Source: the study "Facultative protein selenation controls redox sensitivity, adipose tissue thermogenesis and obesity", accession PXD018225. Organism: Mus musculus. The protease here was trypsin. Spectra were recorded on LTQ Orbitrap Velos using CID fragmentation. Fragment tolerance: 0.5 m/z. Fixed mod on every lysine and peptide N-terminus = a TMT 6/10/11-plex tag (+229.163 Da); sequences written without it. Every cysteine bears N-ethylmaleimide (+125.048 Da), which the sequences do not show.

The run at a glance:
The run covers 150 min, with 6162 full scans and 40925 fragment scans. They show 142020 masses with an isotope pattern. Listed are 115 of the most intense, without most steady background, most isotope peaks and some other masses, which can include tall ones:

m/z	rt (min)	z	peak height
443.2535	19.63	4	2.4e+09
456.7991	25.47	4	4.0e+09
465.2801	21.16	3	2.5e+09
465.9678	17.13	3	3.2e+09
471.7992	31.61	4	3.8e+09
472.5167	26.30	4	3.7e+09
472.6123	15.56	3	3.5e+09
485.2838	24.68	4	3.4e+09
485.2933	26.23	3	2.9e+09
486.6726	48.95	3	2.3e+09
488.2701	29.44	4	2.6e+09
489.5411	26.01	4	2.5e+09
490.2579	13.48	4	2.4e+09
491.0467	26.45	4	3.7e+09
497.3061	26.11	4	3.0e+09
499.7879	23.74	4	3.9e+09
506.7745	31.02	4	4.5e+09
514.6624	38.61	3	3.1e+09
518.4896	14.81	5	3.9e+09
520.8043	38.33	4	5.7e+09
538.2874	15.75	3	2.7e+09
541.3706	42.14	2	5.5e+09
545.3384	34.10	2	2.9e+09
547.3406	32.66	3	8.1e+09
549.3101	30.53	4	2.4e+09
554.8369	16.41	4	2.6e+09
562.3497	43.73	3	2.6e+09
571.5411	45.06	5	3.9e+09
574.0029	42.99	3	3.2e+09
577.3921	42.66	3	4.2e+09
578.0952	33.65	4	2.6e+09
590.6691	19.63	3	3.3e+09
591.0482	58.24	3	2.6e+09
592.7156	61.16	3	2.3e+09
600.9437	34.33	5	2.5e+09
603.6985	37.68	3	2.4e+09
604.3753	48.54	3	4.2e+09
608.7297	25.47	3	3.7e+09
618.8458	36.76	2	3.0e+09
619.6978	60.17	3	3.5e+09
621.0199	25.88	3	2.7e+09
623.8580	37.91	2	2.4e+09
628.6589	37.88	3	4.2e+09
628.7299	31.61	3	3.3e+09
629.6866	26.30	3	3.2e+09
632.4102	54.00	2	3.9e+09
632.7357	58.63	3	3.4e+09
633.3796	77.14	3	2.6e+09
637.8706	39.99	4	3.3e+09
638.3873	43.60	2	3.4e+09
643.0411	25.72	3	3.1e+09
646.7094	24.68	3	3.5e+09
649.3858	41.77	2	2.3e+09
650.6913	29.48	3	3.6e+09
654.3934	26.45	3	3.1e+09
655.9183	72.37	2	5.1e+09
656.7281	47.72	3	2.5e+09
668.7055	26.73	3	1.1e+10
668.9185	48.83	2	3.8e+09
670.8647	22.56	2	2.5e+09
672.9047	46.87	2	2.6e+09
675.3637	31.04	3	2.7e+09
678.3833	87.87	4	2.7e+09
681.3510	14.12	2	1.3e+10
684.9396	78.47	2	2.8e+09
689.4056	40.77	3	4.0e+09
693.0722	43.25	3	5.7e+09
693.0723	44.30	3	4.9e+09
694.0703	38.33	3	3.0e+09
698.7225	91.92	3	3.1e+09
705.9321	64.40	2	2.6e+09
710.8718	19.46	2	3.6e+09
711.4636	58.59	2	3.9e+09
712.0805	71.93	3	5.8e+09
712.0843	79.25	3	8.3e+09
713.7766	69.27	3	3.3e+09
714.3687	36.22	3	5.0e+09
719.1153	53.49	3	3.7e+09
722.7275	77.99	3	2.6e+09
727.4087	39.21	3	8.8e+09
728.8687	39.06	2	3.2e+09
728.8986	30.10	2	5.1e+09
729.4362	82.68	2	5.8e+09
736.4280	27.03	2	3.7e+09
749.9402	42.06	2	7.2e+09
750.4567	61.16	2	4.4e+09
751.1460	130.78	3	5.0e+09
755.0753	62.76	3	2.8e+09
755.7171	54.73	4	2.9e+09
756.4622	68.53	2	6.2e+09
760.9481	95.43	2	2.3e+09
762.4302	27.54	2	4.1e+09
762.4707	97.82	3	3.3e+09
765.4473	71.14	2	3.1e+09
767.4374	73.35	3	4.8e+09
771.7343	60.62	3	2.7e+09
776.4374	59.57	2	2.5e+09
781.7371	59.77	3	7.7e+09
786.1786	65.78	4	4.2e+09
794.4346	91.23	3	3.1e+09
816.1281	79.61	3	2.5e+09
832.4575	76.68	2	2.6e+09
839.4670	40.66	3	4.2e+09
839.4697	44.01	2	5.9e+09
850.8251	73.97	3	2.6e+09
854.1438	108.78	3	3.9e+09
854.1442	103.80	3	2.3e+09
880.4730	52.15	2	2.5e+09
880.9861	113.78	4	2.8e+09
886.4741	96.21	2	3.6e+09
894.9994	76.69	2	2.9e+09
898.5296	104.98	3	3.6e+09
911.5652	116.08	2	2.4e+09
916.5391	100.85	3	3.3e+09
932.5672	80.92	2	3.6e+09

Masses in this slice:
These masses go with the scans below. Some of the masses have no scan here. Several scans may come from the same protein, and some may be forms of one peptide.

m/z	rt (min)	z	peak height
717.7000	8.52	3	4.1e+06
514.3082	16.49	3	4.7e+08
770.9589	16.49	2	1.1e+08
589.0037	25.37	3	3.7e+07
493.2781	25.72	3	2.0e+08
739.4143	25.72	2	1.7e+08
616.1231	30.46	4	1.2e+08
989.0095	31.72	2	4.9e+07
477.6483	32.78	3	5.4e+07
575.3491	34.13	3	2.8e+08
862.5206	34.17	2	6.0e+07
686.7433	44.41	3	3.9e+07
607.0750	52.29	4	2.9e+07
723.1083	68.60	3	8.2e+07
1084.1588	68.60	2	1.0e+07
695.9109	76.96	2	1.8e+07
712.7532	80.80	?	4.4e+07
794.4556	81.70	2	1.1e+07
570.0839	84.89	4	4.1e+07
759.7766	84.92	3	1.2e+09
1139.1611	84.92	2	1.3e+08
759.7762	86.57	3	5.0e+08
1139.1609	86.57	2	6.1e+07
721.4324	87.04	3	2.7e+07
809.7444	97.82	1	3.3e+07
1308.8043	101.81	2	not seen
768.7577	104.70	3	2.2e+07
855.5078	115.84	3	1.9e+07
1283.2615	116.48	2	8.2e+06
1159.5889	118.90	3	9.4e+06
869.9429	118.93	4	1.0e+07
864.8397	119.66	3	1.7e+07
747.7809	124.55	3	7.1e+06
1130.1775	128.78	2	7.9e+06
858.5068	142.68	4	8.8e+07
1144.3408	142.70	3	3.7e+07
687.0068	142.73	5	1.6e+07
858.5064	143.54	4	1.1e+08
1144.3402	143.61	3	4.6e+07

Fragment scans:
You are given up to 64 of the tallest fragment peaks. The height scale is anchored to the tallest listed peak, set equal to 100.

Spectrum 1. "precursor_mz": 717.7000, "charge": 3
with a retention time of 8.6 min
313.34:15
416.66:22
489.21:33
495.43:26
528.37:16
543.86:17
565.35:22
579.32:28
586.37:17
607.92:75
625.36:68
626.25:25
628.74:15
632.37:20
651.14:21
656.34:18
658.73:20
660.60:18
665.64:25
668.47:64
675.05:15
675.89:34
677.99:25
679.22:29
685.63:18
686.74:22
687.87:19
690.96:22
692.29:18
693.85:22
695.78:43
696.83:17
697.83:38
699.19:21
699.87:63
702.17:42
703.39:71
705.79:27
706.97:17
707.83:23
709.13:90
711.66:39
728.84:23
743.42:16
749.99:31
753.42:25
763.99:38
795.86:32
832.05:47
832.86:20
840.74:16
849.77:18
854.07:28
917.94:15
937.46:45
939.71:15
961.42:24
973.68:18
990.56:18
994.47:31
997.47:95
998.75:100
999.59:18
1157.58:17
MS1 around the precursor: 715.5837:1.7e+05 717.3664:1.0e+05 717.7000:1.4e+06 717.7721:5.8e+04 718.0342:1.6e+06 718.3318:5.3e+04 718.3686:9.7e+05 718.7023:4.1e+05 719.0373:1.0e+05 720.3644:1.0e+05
Fragment annotation: 528.37 y6, 625.36 y7, 313.34 y7^2+, 753.42 y9, 937.46 y11, 994.47 y12, 832.05 y19^2+, 917.94 y21^2+, 489.21 b3, 495.43 b8^2+, 543.86 b9^2+, 1157.58 b10, 579.32 b10^2+, 607.92 b11^2+, 656.34 b12^2+, 699.87 b13^2+, 728.84 b14^2+, 763.99 b15^2+, 690.96 b13-18^2+, 961.42 a8, 711.66 parent-18^3+, 626.25 y7 isotope
Sequence: SGDRGETGPAGPSGAPGPAGAR
P(correct): 99%

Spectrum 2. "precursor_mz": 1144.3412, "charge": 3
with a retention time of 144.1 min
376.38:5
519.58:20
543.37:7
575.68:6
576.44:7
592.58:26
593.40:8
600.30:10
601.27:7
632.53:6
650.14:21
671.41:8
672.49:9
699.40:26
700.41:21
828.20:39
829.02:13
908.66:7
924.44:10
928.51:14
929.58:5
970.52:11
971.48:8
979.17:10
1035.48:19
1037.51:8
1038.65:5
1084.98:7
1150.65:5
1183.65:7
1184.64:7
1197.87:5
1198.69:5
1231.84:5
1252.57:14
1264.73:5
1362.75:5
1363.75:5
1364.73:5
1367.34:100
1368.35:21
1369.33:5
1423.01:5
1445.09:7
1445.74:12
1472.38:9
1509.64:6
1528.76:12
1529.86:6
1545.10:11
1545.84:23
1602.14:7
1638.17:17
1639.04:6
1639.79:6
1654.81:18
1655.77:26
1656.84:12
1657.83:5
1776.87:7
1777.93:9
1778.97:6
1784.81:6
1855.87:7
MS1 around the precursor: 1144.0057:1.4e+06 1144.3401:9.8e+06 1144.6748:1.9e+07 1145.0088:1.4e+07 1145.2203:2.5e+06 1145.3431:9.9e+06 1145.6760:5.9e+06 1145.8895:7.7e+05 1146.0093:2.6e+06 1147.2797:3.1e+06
Fragment annotation: 928.51 y7, 1183.65 y9, 592.58 y9^2+, 650.14 y10^2+, 1654.81 y14, 828.20 y14^2+, 1035.48 y18^2+, 1197.87 y21^2+, 1545.10 y28^2+, 600.30 b4, 699.40 b5, 924.44 b7, 1037.51 b8, 1150.65 b9, 1362.75 b11, 1776.87 b15, 1252.57 b22^2+, 1528.76 b28^2+, 1363.75 b25-18^2+, 671.41 a5, 929.58 y7 isotope, 1038.65 b8 isotope
Sequence: IAEGVPQLLIVLTAEPSGDDVRGPSVVLK
P(correct): 99%

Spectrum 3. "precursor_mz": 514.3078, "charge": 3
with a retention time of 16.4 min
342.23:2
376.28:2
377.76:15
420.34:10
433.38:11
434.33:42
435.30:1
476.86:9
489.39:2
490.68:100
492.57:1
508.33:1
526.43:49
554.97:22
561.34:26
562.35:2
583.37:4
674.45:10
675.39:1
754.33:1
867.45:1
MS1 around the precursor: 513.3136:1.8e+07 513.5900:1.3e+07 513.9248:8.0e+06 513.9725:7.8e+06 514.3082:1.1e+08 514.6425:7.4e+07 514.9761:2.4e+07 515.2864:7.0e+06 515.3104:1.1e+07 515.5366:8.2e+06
Fragment annotation: 376.28 y1, 433.38 y2, 561.34 y4, 674.45 y5, 377.76 b6^2+, 867.45 b7, 434.33 b7^2+, 490.68 b8^2+, 526.43 b9^2+, 554.97 b10^2+, 583.37 b11^2+, 675.39 y5 isotope
Sequence: MGHAGAIIAGGK
P(correct): 99%

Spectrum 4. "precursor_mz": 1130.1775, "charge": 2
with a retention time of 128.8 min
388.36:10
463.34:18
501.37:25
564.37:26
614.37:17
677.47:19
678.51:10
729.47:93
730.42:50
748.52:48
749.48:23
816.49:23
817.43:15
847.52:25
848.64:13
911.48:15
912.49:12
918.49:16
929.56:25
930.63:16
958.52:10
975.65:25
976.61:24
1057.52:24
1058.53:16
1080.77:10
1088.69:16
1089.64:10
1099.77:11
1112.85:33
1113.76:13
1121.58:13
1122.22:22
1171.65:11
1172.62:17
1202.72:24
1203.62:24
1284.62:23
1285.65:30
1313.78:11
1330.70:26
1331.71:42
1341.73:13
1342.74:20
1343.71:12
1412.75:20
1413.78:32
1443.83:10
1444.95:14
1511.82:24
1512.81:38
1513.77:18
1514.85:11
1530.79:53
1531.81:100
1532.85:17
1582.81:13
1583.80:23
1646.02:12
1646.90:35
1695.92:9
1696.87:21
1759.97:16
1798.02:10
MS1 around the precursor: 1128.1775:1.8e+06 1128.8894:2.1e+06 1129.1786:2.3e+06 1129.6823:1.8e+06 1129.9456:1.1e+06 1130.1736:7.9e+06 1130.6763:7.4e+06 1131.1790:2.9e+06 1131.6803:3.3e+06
Fragment annotation: 463.34 y2, 564.37 y3, 677.47 y4, 748.52 y5, 847.52 y6, 975.65 y7, 1088.69 y8, 1202.72 y9, 1330.70 y10, 1443.83 y11, 1530.79 y12, 1646.02 y13, 388.36 b2, 501.37 b3, 614.37 b4, 729.47 b5, 816.49 b6, 929.56 b7, 1057.52 b8, 1171.65 b9, 1284.62 b10, 1412.75 b11, 1511.82 b12, 1582.81 b13, 1695.92 b14, 958.52 y7-17, 1313.78 y10-17, 911.48 b7-18, 678.51 y4 isotope, 730.42 b5 isotope, 749.48 y5 isotope, 817.43 b6 isotope, 848.64 y6 isotope, 930.63 b7 isotope, 1058.53 b8 isotope, 1089.64 y8 isotope
Sequence: SALLDSIQNLQVALTSK
P(correct): 99%

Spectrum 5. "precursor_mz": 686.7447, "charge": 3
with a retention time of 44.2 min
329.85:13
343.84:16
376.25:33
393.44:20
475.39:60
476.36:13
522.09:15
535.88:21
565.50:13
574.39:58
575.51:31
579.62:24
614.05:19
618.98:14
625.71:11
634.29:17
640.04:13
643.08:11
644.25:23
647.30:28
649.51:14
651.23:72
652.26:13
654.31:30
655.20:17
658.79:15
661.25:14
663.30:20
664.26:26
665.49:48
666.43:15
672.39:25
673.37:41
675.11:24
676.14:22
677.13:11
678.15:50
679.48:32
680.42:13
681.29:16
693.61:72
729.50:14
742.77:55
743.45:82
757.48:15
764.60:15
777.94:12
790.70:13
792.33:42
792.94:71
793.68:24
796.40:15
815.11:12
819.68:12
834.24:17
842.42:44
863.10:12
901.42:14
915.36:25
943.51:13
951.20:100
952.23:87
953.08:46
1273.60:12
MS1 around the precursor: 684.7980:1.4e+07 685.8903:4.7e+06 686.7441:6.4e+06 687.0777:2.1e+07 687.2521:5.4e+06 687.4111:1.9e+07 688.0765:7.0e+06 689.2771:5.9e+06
Fragment annotation: 376.25 y1, 475.39 y2, 574.39 y3, 673.37 y4, 901.42 y5, 1273.60 y8, 343.84 b2^2+, 393.44 b3^2+, 535.88 b5^2+, 579.62 b6^2+, 693.61 b7^2+, 742.77 b8^2+, 792.33 b9^2+, 757.48 a3, 842.42 b4 or b10^2+, 476.36 y2 isotope
Sequence: KVVGCSCVVVK
P(correct): 99%

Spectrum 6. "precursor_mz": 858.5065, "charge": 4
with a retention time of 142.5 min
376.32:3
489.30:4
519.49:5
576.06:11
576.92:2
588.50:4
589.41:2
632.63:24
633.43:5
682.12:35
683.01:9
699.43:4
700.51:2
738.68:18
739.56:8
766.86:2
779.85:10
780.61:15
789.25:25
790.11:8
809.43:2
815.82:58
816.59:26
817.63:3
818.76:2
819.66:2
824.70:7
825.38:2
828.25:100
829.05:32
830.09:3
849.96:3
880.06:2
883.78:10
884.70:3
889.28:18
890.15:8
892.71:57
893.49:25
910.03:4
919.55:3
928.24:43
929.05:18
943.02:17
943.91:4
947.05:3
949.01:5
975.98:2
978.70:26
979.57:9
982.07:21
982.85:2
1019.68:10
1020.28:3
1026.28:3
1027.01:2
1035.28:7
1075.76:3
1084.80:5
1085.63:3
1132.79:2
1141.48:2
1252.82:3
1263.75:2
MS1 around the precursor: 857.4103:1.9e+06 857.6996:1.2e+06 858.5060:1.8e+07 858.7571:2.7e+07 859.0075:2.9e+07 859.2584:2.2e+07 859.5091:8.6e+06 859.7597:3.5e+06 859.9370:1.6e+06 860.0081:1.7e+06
The same neutral mass as scan 2, at another charge, but 2 min earlier. The peaks in common include that scan's b5, y14^2+ and y18^2+.
Fragment annotation: 376.32 y1, 489.30 y2, 588.50 y3, 828.25 y14^2+, 892.71 y15^2+, 928.24 y16^2+, 978.70 y17^2+, 1035.28 y18^2+, 699.43 b5, 576.06 b9^2+, 1263.75 b10, 632.63 b10^2+, 682.12 b11^2+, 738.68 b12^2+, 789.25 b13^2+, 824.70 b14^2+, 889.28 b15^2+, 1019.68 b8-18, 815.82 b14-18^2+, 700.51 b5 isotope
Sequence: IAEGVPQLLIVLTAEPSGDDVRGPSVVLK
P(correct): 90%

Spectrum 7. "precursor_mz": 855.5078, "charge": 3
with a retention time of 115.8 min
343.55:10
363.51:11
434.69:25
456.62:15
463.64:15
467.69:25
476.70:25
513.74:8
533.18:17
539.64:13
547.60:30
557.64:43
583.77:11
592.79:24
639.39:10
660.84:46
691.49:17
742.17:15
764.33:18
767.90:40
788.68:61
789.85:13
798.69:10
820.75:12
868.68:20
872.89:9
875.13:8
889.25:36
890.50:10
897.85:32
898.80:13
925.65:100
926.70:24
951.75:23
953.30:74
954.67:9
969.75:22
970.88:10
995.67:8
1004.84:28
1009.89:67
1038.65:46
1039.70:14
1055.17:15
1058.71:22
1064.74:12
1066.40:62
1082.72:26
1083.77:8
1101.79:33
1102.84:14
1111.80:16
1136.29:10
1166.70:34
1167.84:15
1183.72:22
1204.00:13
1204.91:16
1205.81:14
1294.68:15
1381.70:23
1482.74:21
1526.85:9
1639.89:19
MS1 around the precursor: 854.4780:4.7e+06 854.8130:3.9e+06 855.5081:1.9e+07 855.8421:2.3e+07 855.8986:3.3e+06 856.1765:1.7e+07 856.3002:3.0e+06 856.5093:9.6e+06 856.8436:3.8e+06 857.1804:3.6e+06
Fragment annotation: 363.51 y3, 547.60 y5, 660.84 y6, 788.68 y7, 925.65 y8, 463.64 y8^2+, 1038.65 y9, 1166.70 y10, 691.49 y12^2+, 742.17 y13^2+, 798.69 y14^2+, 1004.84 y18^2+, 1055.17 y19^2+, 1111.80 y20^2+, 343.55 b1, 456.62 b2, 557.64 b3, 767.90 b5, 868.68 b6, 969.75 b7, 1082.72 b8, 1183.72 b9, 764.33 b12^2+, 820.75 b13^2+, 889.25 b14^2+, 953.30 b15^2+, 1009.89 b16^2+, 1066.40 b17^2+, 1101.79 b18^2+, 539.64 b3-18, 951.75 b7-18, 1136.29 b19-18^2+, 789.85 y7 isotope, 926.70 y8 isotope, 970.88 b7 isotope, 1039.70 y9 isotope, 1083.77 b8 isotope, 1167.84 y10 isotope
Sequence: LLTPITTLTSQQIHQILASTR
P(correct): 99%

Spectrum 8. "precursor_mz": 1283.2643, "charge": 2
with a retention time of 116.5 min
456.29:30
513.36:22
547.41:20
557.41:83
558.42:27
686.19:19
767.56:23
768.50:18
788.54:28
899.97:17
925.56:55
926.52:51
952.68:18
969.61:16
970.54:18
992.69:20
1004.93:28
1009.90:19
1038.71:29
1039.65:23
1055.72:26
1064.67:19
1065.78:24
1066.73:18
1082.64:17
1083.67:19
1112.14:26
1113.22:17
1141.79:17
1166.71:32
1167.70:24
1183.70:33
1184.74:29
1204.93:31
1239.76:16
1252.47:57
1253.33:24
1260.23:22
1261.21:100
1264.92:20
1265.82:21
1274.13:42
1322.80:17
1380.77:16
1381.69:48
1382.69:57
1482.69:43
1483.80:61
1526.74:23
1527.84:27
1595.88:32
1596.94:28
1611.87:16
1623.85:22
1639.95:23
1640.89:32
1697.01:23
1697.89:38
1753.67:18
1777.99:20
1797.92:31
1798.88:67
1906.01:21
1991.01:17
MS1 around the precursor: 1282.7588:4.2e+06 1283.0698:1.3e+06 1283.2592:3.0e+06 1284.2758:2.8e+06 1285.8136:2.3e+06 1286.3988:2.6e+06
Compared with scan 7, the neutral mass is about 1.01 Da heavier. The peaks in common include that scan's b7, b8, b9, y5, y7, y8, y9 and y20^2+.
Fragment annotation: 547.41 y5, 788.54 y7, 925.56 y8, 1038.71 y9, 1382.69 y12, 1483.80 y13, 1697.89 y15, 1798.88 y16, 899.97 y16^2+, 1055.72 y19^2+, 1112.14 y20^2+, 456.29 b2, 557.41 b3, 767.56 b5, 969.61 b7, 1082.64 b8, 1183.70 b9, 1527.84 b12, 1640.89 b13, 1777.99 b14, 1906.01 b15, 1064.67 b8-18, 1380.77 b11-18, 1623.85 b13-17, 1274.13 parent-18^2+, 558.42 b3 isotope, 1039.65 y9 isotope, 1184.74 b9 isotope
Sequence: LLTPITTLTSQQ[+0.9840]IHQILASTR
P(correct): 65%
Other possibilities: LLTPITTLTSQ[+0.9840]QIHQILASTR, probability 20%; none of these, probability 15%

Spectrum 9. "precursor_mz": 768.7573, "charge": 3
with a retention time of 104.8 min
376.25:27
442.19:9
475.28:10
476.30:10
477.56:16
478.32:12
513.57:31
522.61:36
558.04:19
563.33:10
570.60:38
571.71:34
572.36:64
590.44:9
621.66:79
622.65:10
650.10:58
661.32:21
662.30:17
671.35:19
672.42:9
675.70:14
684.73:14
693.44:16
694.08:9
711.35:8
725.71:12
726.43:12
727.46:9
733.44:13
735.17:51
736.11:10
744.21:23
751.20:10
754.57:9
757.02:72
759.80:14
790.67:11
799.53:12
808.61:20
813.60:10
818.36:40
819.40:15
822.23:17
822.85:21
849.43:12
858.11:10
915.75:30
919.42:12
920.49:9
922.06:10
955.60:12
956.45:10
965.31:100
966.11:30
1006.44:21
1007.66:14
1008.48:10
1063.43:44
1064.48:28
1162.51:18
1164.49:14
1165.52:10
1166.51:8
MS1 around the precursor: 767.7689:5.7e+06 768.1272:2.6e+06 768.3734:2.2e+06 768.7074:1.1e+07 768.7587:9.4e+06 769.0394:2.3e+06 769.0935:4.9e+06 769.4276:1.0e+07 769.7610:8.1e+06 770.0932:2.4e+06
Fragment annotation: 376.25 y1, 475.28 y2, 590.44 y3, 818.36 y4, 919.42 y5, 1006.44 y6, 1063.43 y7, 1162.51 y8, 522.61 b7^2+, 621.66 b9^2+, 650.10 b10^2+, 693.44 b11^2+, 744.21 b12^2+, 858.11 b13^2+, 965.31 b15^2+, 915.75 b14^2+ or y14^2+, 819.40 y4 isotope, 1064.48 y7 isotope
Sequence: MLHFLTAVVGSTCDVK
P(correct): 99%

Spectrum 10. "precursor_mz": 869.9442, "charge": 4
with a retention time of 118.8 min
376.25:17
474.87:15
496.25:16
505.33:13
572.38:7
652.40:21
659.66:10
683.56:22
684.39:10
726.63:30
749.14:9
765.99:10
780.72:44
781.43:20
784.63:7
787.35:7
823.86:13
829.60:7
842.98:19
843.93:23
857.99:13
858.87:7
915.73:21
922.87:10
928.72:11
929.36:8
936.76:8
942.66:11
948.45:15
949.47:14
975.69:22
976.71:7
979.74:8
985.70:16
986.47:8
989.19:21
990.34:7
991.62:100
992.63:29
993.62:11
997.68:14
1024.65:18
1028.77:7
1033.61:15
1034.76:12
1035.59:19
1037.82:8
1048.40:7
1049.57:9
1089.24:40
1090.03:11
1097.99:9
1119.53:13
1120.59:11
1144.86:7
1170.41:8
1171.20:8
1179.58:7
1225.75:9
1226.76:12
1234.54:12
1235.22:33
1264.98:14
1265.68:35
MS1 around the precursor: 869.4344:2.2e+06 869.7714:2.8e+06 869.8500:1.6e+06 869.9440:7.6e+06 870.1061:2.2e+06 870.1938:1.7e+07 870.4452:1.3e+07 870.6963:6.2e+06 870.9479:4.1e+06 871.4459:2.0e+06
Fragment annotation: 376.25 y1, 505.33 y2, 652.40 y3, 991.62 y6, 496.25 y6^2+, 1119.53 y7, 1144.86 y17^2+, 1264.98 y20^2+, 948.45 b7, 1033.61 b18^2+, 1097.99 b19^2+, 1179.58 b20^2+, 784.63 b14-18^2+, 857.99 b15-18^2+, 989.19 b17-18^2+, 1024.65 b18-18^2+, 1089.24 b19-18^2+, 992.63 y6 isotope, 1120.59 y7 isotope
Sequence: VSVM[+15.9949]ANTPSGPVEAFDFAEYQPELFEK
P(correct): 90%

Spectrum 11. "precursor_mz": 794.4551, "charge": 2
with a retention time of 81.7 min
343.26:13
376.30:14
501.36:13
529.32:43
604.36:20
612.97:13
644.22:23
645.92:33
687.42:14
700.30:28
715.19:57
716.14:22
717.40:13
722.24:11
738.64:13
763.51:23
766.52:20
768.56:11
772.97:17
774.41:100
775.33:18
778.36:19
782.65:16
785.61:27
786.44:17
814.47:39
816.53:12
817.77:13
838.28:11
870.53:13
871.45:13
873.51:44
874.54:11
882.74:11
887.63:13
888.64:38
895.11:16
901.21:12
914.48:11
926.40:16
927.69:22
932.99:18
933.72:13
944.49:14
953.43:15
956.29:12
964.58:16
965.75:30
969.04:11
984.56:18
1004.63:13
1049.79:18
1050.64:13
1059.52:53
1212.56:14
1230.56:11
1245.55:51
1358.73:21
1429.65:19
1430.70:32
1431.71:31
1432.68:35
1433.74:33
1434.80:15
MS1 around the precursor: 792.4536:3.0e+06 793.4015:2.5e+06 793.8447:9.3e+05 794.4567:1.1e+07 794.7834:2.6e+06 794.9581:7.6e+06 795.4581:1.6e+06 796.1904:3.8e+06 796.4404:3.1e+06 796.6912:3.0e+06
Fragment annotation: 376.30 y1, 604.36 y2, 717.40 y3, 774.41 y4, 873.51 y5, 1059.52 y6, 1245.55 y8, 343.26 b1, 529.32 b3, 814.47 b5, 871.45 b6, 984.56 b7, 1212.56 b8, 501.36 a3, 687.42 a4, 785.61 parent-18^2+, 775.33 y4 isotope, 874.54 y5 isotope
Sequence: LGEWVGLCK
P(correct): 99%

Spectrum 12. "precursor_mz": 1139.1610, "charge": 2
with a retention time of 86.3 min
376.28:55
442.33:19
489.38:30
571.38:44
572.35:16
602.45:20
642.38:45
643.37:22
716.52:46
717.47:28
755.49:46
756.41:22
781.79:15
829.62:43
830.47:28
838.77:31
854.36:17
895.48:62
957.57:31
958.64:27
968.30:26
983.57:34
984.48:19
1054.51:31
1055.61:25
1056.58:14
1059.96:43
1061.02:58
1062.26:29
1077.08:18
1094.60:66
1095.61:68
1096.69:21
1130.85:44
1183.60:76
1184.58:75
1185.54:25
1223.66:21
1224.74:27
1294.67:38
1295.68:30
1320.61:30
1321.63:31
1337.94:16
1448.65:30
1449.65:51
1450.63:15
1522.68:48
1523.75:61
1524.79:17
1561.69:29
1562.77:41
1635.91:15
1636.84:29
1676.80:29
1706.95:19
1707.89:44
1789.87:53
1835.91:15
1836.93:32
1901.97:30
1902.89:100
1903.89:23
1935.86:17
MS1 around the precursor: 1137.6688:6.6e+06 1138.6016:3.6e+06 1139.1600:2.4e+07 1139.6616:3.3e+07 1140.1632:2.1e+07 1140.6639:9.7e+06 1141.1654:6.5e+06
Fragment annotation: 376.28 y1, 489.38 y2, 602.45 y3, 716.52 y4, 829.62 y5, 957.57 y6, 1094.60 y7, 1223.66 y8, 1294.67 y9, 1522.68 y10, 1635.91 y11, 1706.95 y12, 1835.91 y13, 968.30 y14^2+, 442.33 b2, 571.38 b3, 642.38 b4, 755.49 b5, 983.57 b6, 1054.51 b7, 1183.60 b8, 1320.61 b9, 1448.65 b10, 1561.69 b11, 1901.97 b14, 572.35 b3 isotope, 643.37 b4 isotope, 756.41 b5 isotope, 830.47 y5 isotope, 984.48 b6 isotope, 1055.61 b7 isotope, 1295.68 y9 isotope
Sequence: LVEALCAEHQINLIK
P(correct): 99%

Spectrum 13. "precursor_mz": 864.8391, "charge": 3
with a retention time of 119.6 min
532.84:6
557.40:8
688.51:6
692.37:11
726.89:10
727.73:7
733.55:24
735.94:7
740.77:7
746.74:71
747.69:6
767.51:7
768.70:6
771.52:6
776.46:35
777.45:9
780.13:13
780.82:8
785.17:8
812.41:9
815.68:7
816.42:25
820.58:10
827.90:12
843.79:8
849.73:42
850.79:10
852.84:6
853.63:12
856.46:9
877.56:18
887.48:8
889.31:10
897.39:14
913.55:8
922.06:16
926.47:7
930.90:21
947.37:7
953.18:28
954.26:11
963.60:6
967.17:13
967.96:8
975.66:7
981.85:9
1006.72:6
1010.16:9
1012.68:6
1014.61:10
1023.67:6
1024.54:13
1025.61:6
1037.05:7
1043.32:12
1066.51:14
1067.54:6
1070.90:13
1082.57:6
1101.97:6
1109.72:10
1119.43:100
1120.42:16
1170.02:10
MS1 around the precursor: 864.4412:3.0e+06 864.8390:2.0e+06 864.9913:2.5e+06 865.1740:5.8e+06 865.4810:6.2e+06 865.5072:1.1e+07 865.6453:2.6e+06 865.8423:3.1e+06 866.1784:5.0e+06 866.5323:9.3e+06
Fragment annotation: 688.51 y6, 816.42 y7, 1066.51 y9, 812.41 y14^2+, 913.55 y16^2+, 557.40 b3, 767.51 b5, 1082.57 b8, 820.58 b13^2+, 889.31 b14^2+, 953.18 b15^2+, 746.74 y13-18^2+, 1067.54 y9 isotope
Sequence: LLTPITTLTSQQIHQILAS[+27.9949]TR
P(correct): 25%
Other possibilities: LLTPITTLTSQQIHQILAST[+27.9949]R, probability 10%; none of these, probability 65%
Positional isomers that this scan does not fully resolve.

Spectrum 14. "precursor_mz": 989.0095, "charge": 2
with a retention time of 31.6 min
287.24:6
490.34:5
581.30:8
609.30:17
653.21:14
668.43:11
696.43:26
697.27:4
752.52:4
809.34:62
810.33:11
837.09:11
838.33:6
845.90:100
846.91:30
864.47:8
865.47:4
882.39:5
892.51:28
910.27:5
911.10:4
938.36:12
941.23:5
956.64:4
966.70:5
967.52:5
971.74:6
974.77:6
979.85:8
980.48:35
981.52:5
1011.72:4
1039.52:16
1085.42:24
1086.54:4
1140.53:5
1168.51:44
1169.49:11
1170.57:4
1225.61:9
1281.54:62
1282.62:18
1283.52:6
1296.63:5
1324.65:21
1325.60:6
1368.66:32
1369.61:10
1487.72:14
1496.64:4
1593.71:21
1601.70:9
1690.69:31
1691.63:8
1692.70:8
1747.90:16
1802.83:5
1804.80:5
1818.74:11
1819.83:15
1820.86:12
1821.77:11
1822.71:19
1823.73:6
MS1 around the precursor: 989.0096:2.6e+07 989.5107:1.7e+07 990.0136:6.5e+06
Fragment annotation: 490.34 y4, 653.21 y5, 809.34 y7, 938.36 y8, 1085.42 y9, 1281.54 y11, 1368.66 y12, 1496.64 y13, 1593.71 y14, 1690.69 y15, 845.90 y15^2+, 287.24 b1, 609.30 b4, 696.43 b5, 892.51 b7, 1039.52 b8, 1168.51 b9, 1225.61 b10, 1324.65 b11, 1487.72 b12, 1601.70 b13, 1802.83 b15, 837.09 y15-18^2+, 581.30 a4, 668.43 a5, 864.47 a7, 1140.53 a9, 1296.63 a11, 979.85 parent-18^2+, 697.27 b5 isotope, 810.33 y7 isotope, 1086.54 y9 isotope, 1169.49 b9 isotope, 1282.62 y11 isotope, 1325.60 b11 isotope, 1369.61 y12 isotope, 1691.63 y15 isotope
Sequence: GPPQSPVFEGVYNNSR
P(correct): 99%

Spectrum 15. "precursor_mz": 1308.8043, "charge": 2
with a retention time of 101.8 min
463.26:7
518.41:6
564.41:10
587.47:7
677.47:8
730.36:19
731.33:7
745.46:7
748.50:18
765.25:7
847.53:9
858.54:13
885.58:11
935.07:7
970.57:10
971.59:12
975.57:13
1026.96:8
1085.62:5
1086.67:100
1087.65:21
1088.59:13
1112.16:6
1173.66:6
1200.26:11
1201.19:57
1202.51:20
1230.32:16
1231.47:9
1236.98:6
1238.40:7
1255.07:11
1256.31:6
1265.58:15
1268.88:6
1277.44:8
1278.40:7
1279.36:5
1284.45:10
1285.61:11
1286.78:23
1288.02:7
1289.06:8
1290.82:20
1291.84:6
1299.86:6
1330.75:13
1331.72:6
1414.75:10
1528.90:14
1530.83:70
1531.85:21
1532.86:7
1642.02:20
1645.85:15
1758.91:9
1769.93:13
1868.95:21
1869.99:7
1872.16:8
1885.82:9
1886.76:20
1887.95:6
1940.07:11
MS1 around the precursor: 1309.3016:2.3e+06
Relative to scan 4, this peptide measures about 357.25 Da heavier. Shared peaks include scan 4's y3, y4, y5, y6, y7, y10, y12 and y13. Shifted by that mass: scan 4's b2 to 745.46 (b3 here), b3 to 858.54 (b4 here), b4 to 971.59 (b5 here), b5 to 1086.67 (b6 here), b6 to 1173.66 (b7 here).
Fragment annotation: 463.26 y2, 564.41 y3, 677.47 y4, 748.50 y5, 847.53 y6, 975.57 y7, 1330.75 y10, 1530.83 y12, 1645.85 y13, 1758.91 y14, 1872.16 y15, 587.47 b1, 745.46 b3, 858.54 b4, 971.59 b5, 1086.67 b6, 1173.66 b7, 1286.78 b8, 1414.75 b9, 1528.90 b10, 1642.02 b11, 1769.93 b12, 885.58 b12^2+, 1868.95 b13, 935.07 b13^2+, 1940.07 b14, 970.57 b14^2+, 730.36 y5-18, 1268.88 b8-18, 1299.86 parent-18^2+, 1087.65 b6 isotope, 1331.72 y10 isotope, 1531.85 y12 isotope, 1869.99 b13 isotope
Sequence: KSALLDSIQNLQVALTSK
P(correct): 99%

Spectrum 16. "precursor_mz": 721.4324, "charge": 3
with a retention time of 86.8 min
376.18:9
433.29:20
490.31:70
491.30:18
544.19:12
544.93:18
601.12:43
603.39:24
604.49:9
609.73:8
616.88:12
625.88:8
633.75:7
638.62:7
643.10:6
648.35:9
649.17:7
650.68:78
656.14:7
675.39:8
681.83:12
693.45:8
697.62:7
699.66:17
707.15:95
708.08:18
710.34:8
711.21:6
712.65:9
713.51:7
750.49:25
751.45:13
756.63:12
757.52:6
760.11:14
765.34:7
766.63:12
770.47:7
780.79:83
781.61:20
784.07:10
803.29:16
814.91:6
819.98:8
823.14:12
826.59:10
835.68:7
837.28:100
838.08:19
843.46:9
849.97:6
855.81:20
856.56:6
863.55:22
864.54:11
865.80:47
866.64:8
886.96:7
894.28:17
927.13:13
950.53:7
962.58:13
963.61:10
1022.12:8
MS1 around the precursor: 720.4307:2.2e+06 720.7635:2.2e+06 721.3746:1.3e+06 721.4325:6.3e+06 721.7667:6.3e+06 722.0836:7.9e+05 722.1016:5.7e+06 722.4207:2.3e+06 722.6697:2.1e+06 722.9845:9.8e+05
Fragment annotation: 376.18 y1, 433.29 y2, 490.31 y3, 603.39 y4, 750.49 y5, 863.55 y6, 962.58 y7, 950.53 b7, 544.19 b8^2+, 601.12 b9^2+, 650.68 b10^2+, 707.15 b11^2+, 780.79 b12^2+, 837.28 b13^2+, 865.80 b14^2+, 894.28 b15^2+, 856.56 b14-18^2+, 491.30 y3 isotope, 604.49 y4 isotope, 751.45 y5 isotope, 864.54 y6 isotope, 963.61 y7 isotope
Sequence: IED[-18.0106]GVPQHLVLFLGGK
P(correct): 50%
Other possibilities: IE[-18.0106]DGVPQHLVLFLGGK, probability 20%; none of these, probability 30%
Positional isomers that this scan does not fully resolve.

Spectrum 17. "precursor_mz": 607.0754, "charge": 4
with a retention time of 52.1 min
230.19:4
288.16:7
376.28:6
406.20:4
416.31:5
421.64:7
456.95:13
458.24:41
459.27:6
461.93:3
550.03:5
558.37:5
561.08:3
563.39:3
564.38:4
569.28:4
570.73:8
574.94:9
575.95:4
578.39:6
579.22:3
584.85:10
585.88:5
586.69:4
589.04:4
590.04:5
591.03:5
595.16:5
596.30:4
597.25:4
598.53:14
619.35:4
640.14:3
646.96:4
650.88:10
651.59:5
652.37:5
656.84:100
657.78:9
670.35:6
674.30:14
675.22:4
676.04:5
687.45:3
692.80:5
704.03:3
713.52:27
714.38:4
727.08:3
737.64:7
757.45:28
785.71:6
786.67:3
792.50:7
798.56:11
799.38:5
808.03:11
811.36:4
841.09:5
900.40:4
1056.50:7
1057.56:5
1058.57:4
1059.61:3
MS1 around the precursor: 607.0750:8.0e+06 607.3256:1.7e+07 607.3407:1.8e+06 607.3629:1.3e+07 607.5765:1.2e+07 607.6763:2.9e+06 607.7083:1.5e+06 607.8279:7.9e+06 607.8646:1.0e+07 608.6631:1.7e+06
Fragment annotation: 288.16 y2, 674.30 y6, 811.36 y7, 456.95 y8^2+, 792.50 y14^2+, 656.84 y17^3+, 458.24 b2, 757.45 b11^2+, 808.03 b12^2+, 584.85 b13^3+, 713.52 b17^3+, 650.88 y17-18^3+ or y11^2+, 459.27 b2 isotope, 675.22 y6 isotope
Sequence: LDLRDPNALFETHGAEEIR
P(correct): 99%

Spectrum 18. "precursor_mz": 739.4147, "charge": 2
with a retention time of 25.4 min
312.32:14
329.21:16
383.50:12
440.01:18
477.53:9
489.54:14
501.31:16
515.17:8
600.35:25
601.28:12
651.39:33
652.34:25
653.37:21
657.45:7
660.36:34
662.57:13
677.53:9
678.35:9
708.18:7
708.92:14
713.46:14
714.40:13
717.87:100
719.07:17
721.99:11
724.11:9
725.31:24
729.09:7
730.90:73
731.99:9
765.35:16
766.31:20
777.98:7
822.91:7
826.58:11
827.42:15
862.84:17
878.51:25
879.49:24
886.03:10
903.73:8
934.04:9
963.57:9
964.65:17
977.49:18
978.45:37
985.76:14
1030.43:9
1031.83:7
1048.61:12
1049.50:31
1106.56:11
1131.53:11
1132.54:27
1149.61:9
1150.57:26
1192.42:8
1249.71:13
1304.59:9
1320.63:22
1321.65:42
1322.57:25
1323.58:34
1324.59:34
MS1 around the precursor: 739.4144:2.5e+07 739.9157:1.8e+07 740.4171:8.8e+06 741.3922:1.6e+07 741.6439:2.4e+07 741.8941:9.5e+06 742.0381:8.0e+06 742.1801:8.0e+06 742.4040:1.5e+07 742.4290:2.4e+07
Fragment annotation: 329.21 y3, 501.31 y5, 600.35 y6, 713.46 y7, 826.58 y8, 963.57 y9, 515.17 b2, 765.35 b4, 878.51 b5, 977.49 b6, 1048.61 b7, 1149.61 b8, 1131.53 b8-18, 730.90 parent-18^2+, 601.28 y6 isotope
Sequence: GCHLLVATPGR
P(correct): 99%

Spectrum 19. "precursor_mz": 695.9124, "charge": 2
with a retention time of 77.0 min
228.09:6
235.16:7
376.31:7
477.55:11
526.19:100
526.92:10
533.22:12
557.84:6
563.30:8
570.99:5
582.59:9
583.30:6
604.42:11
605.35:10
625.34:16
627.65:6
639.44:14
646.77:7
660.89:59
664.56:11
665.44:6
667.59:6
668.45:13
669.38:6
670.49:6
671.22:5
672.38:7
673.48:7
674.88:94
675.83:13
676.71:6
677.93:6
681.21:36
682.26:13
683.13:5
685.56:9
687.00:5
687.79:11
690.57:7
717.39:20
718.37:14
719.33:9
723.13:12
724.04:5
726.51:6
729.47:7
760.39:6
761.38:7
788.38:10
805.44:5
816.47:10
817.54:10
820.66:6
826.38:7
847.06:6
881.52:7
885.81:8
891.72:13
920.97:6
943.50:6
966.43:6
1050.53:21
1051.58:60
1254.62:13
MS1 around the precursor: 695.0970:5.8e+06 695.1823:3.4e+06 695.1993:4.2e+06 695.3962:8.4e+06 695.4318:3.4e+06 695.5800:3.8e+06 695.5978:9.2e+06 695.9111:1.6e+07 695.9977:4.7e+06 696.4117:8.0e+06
Fragment annotation: nothing assigned
Sequence: no reliable match

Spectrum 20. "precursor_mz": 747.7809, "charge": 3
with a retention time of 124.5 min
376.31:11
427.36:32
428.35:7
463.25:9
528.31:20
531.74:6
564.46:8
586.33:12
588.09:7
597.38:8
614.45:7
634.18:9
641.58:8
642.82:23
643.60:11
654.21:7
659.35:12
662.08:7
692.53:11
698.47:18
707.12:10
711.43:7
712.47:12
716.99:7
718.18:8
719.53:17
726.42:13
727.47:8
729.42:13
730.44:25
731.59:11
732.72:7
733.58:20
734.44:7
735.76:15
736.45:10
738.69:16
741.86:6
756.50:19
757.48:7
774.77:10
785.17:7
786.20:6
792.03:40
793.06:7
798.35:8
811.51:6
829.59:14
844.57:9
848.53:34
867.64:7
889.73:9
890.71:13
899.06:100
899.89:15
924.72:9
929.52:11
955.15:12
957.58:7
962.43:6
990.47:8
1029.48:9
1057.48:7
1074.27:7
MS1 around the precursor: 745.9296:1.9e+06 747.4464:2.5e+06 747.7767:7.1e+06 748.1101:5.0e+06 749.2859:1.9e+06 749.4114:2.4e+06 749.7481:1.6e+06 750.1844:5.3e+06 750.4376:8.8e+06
Fragment annotation: nothing assigned
Sequence: no confident match

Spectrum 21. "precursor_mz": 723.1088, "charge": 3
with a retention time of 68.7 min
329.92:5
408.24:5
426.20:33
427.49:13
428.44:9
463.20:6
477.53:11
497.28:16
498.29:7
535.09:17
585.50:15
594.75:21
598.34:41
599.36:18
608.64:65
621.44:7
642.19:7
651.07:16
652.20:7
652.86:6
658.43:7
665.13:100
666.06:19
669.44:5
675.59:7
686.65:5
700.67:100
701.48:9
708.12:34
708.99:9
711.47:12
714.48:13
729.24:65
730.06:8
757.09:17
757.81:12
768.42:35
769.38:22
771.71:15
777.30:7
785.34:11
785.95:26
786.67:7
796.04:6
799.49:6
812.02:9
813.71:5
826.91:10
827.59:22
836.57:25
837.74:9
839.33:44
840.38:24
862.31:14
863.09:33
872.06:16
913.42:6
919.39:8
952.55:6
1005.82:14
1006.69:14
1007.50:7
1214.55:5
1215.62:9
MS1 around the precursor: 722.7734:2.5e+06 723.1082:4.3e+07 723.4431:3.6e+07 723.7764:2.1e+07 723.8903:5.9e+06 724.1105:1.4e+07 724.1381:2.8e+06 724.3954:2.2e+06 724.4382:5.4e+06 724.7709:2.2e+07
Fragment annotation: 426.20 y4, 497.28 y5, 598.34 y6, 711.47 y7, 768.42 y8, 839.33 y9, 952.55 y10, 1214.55 y12, 658.43 b2, 329.92 b2^2+, 477.53 b5^2+, 535.09 b6^2+, 1215.62 b7, 608.64 b7^2+, 665.13 b8^2+, 700.67 b9^2+, 729.24 b10^2+, 785.95 b11^2+, 408.24 y4-18, 498.29 y5 isotope, 599.36 y6 isotope, 769.38 y8 isotope, 840.38 y9 isotope
Sequence: AKPVVS[+27.9949]FIAGITAPPGR
P(correct): 90%

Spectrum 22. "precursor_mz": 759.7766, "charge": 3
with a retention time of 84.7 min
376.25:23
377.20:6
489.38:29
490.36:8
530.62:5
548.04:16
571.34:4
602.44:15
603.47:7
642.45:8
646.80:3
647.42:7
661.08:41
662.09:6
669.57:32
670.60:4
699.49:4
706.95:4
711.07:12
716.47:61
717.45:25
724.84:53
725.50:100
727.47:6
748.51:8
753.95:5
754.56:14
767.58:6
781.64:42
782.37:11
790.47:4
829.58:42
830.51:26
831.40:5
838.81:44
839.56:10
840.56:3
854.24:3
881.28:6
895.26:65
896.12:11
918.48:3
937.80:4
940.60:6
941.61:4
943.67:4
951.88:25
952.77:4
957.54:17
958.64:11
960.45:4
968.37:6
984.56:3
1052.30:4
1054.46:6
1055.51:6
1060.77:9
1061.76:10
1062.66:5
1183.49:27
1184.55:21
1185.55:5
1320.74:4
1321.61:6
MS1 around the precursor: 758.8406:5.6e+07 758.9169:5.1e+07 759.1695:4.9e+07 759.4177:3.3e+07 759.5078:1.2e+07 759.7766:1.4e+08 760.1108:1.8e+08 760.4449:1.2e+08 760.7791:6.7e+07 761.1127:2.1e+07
The same neutral mass as scan 12, in a different charge state, but 2 min earlier. Shared peaks include scan 12's b8, b9, y1, y2, y3, y4, y5 and y6.
Fragment annotation: 376.25 y1, 489.38 y2, 602.44 y3, 716.47 y4, 829.58 y5, 957.54 y6, 548.04 y7^2+, 918.48 y13^2+, 571.34 b3, 642.45 b4, 1054.46 b7, 1183.49 b8, 1320.74 b9, 661.08 b9^2+, 724.84 b10^2+, 781.64 b11^2+, 838.81 b12^2+, 895.26 b13^2+, 951.88 b14^2+, 699.49 y4-17, 940.60 y6-17, 727.47 a5, 377.20 y1 isotope, 490.36 y2 isotope, 603.47 y3 isotope, 717.45 y4 isotope, 830.51 y5 isotope, 941.61 y6-17 isotope, 958.64 y6 isotope, 1184.55 b8 isotope
Sequence: LVEALCAEHQINLIK
P(correct): 99%

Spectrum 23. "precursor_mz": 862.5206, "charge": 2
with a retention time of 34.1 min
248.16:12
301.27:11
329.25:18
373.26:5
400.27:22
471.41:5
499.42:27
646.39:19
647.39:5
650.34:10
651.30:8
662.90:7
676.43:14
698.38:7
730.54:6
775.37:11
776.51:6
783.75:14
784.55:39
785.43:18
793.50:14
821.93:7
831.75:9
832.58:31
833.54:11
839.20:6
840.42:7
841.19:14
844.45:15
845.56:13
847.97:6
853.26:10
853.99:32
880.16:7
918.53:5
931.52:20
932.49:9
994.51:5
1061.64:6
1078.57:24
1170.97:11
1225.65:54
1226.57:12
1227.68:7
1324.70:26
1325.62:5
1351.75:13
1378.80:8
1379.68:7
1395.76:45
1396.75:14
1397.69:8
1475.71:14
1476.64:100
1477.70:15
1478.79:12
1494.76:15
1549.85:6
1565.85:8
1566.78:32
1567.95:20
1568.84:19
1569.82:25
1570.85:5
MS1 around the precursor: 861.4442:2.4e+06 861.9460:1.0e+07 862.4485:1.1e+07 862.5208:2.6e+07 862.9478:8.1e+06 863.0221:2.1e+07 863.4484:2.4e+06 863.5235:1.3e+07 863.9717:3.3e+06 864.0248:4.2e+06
Fragment annotation: 373.26 y3, 730.54 y4, 844.45 y5, 931.52 y6, 1078.57 y7, 1225.65 y8, 1324.70 y9, 662.90 y9^2+, 1395.76 y10, 698.38 y10^2+, 329.25 b1, 400.27 b2, 499.42 b3, 646.39 b4, 793.50 b5, 994.51 b7, 1351.75 b8, 676.43 b8^2+, 1549.85 b10, 1061.64 y7-17, 1378.80 y10-17, 301.27 a1, 471.41 a3, 775.37 b5-18 or b10^2+, 647.39 b4 isotope, 932.49 y6 isotope, 1226.57 y8 isotope, 1325.62 y9 isotope, 1379.68 y10-17 isotope, 1396.75 y10 isotope
Sequence: VAVFFSNKPTR
P(correct): 99%

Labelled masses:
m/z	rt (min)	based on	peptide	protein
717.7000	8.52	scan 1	SGDRGETGPAGPSGAPGPAGAR	Col3a1
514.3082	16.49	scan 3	MGHAGAIIAGGK	Suclg1
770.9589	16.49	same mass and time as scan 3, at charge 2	MGHAGAIIAGGK	Suclg1
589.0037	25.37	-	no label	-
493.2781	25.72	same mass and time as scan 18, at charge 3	GCHLLVATPGR	Ddx3y (or a close relative)
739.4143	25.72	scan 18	GCHLLVATPGR	Ddx3y (or a close relative)
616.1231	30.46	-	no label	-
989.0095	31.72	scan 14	GPPQSPVFEGVYNNSR	Atxn2l
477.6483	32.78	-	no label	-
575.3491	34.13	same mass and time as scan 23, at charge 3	VAVFFSNKPTR	Col6a3
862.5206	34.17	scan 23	VAVFFSNKPTR	Col6a3
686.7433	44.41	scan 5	KVVGCSCVVVK	Rps12
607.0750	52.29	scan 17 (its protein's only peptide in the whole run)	LDLRDPNALFETHGAEEIR	Cog1 (rests on one peptide)
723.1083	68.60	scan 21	AKPVVS[+27.9949]FIAGITAPPGR	Suclg1
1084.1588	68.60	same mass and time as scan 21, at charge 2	AKPVVS[+27.9949]FIAGITAPPGR	Suclg1
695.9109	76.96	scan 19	no label	-
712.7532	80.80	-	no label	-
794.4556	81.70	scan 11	LGEWVGLCK	Rps12
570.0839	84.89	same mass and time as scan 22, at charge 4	LVEALCAEHQINLIK	Rps12
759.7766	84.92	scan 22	LVEALCAEHQINLIK	Rps12
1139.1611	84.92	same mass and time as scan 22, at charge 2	LVEALCAEHQINLIK	Rps12
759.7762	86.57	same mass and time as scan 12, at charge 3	LVEALCAEHQINLIK	Rps12
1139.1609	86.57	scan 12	LVEALCAEHQINLIK	Rps12
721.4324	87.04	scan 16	IED[-18.0106]GVPQHLVLFLGGK (only a guess)	Col6a3, if the peptide is right
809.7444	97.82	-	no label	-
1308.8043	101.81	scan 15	KSALLDSIQNLQVALTSK	Col6a3
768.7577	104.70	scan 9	MLHFLTAVVGSTCDVK	Atxn2l
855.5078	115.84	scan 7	LLTPITTLTSQQIHQILASTR	Col6a3
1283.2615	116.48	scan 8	LLTPITTLTSQQ[+0.9840]IHQILASTR (uncertain)	Col6a3
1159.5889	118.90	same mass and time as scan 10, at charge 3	VSVM[+15.9949]ANTPSGPVEAFDFAEYQPELFEK	Col6a3
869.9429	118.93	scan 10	VSVM[+15.9949]ANTPSGPVEAFDFAEYQPELFEK	Col6a3
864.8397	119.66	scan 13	LLTPITTLTSQQIHQILAS[+27.9949]TR (only a guess)	Col6a3, if the peptide is right
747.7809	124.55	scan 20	no label	-
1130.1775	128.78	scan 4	SALLDSIQNLQVALTSK	Col6a3
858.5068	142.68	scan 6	IAEGVPQLLIVLTAEPSGDDVRGPSVVLK	Col6a3
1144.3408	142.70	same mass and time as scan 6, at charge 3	IAEGVPQLLIVLTAEPSGDDVRGPSVVLK	Col6a3
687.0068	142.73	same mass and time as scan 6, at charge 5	IAEGVPQLLIVLTAEPSGDDVRGPSVVLK	Col6a3
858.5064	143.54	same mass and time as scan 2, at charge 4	IAEGVPQLLIVLTAEPSGDDVRGPSVVLK	Col6a3
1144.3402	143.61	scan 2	IAEGVPQLLIVLTAEPSGDDVRGPSVVLK	Col6a3

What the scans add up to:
- Scans 2, 4, 6, 7, 8, 10, 15 and 23: 6 peptides of Collagen alpha-3(VI) chain (Col6a3, E9PWQ3). These scans cover residues 1125-1153, 1401-1421, 1884-1910, 2463-2480 and 2508-2518 of its 3284 residues. Scans 13 and 16 may belong here too.
- Scans 3 and 21: 2 peptides of Succinate--CoA ligase [ADP/GDP-forming] subunit alpha, mitochondrial (Suclg1, Q9WUM5). These scans cover residues 279-295 and 297-308 of its 346 residues.
- Scans 5, 11, 12 and 22: 3 peptides of Small ribosomal subunit protein eS12 (Rps12, P63323). These scans cover residues 64-78, 85-93 and 102-112 of its 132 residues.
- Scans 9 and 14: 2 peptides of Ataxin-2-like protein (Atxn2l, Q7TQH0). These scans cover residues 105-136 of its 1049 residues.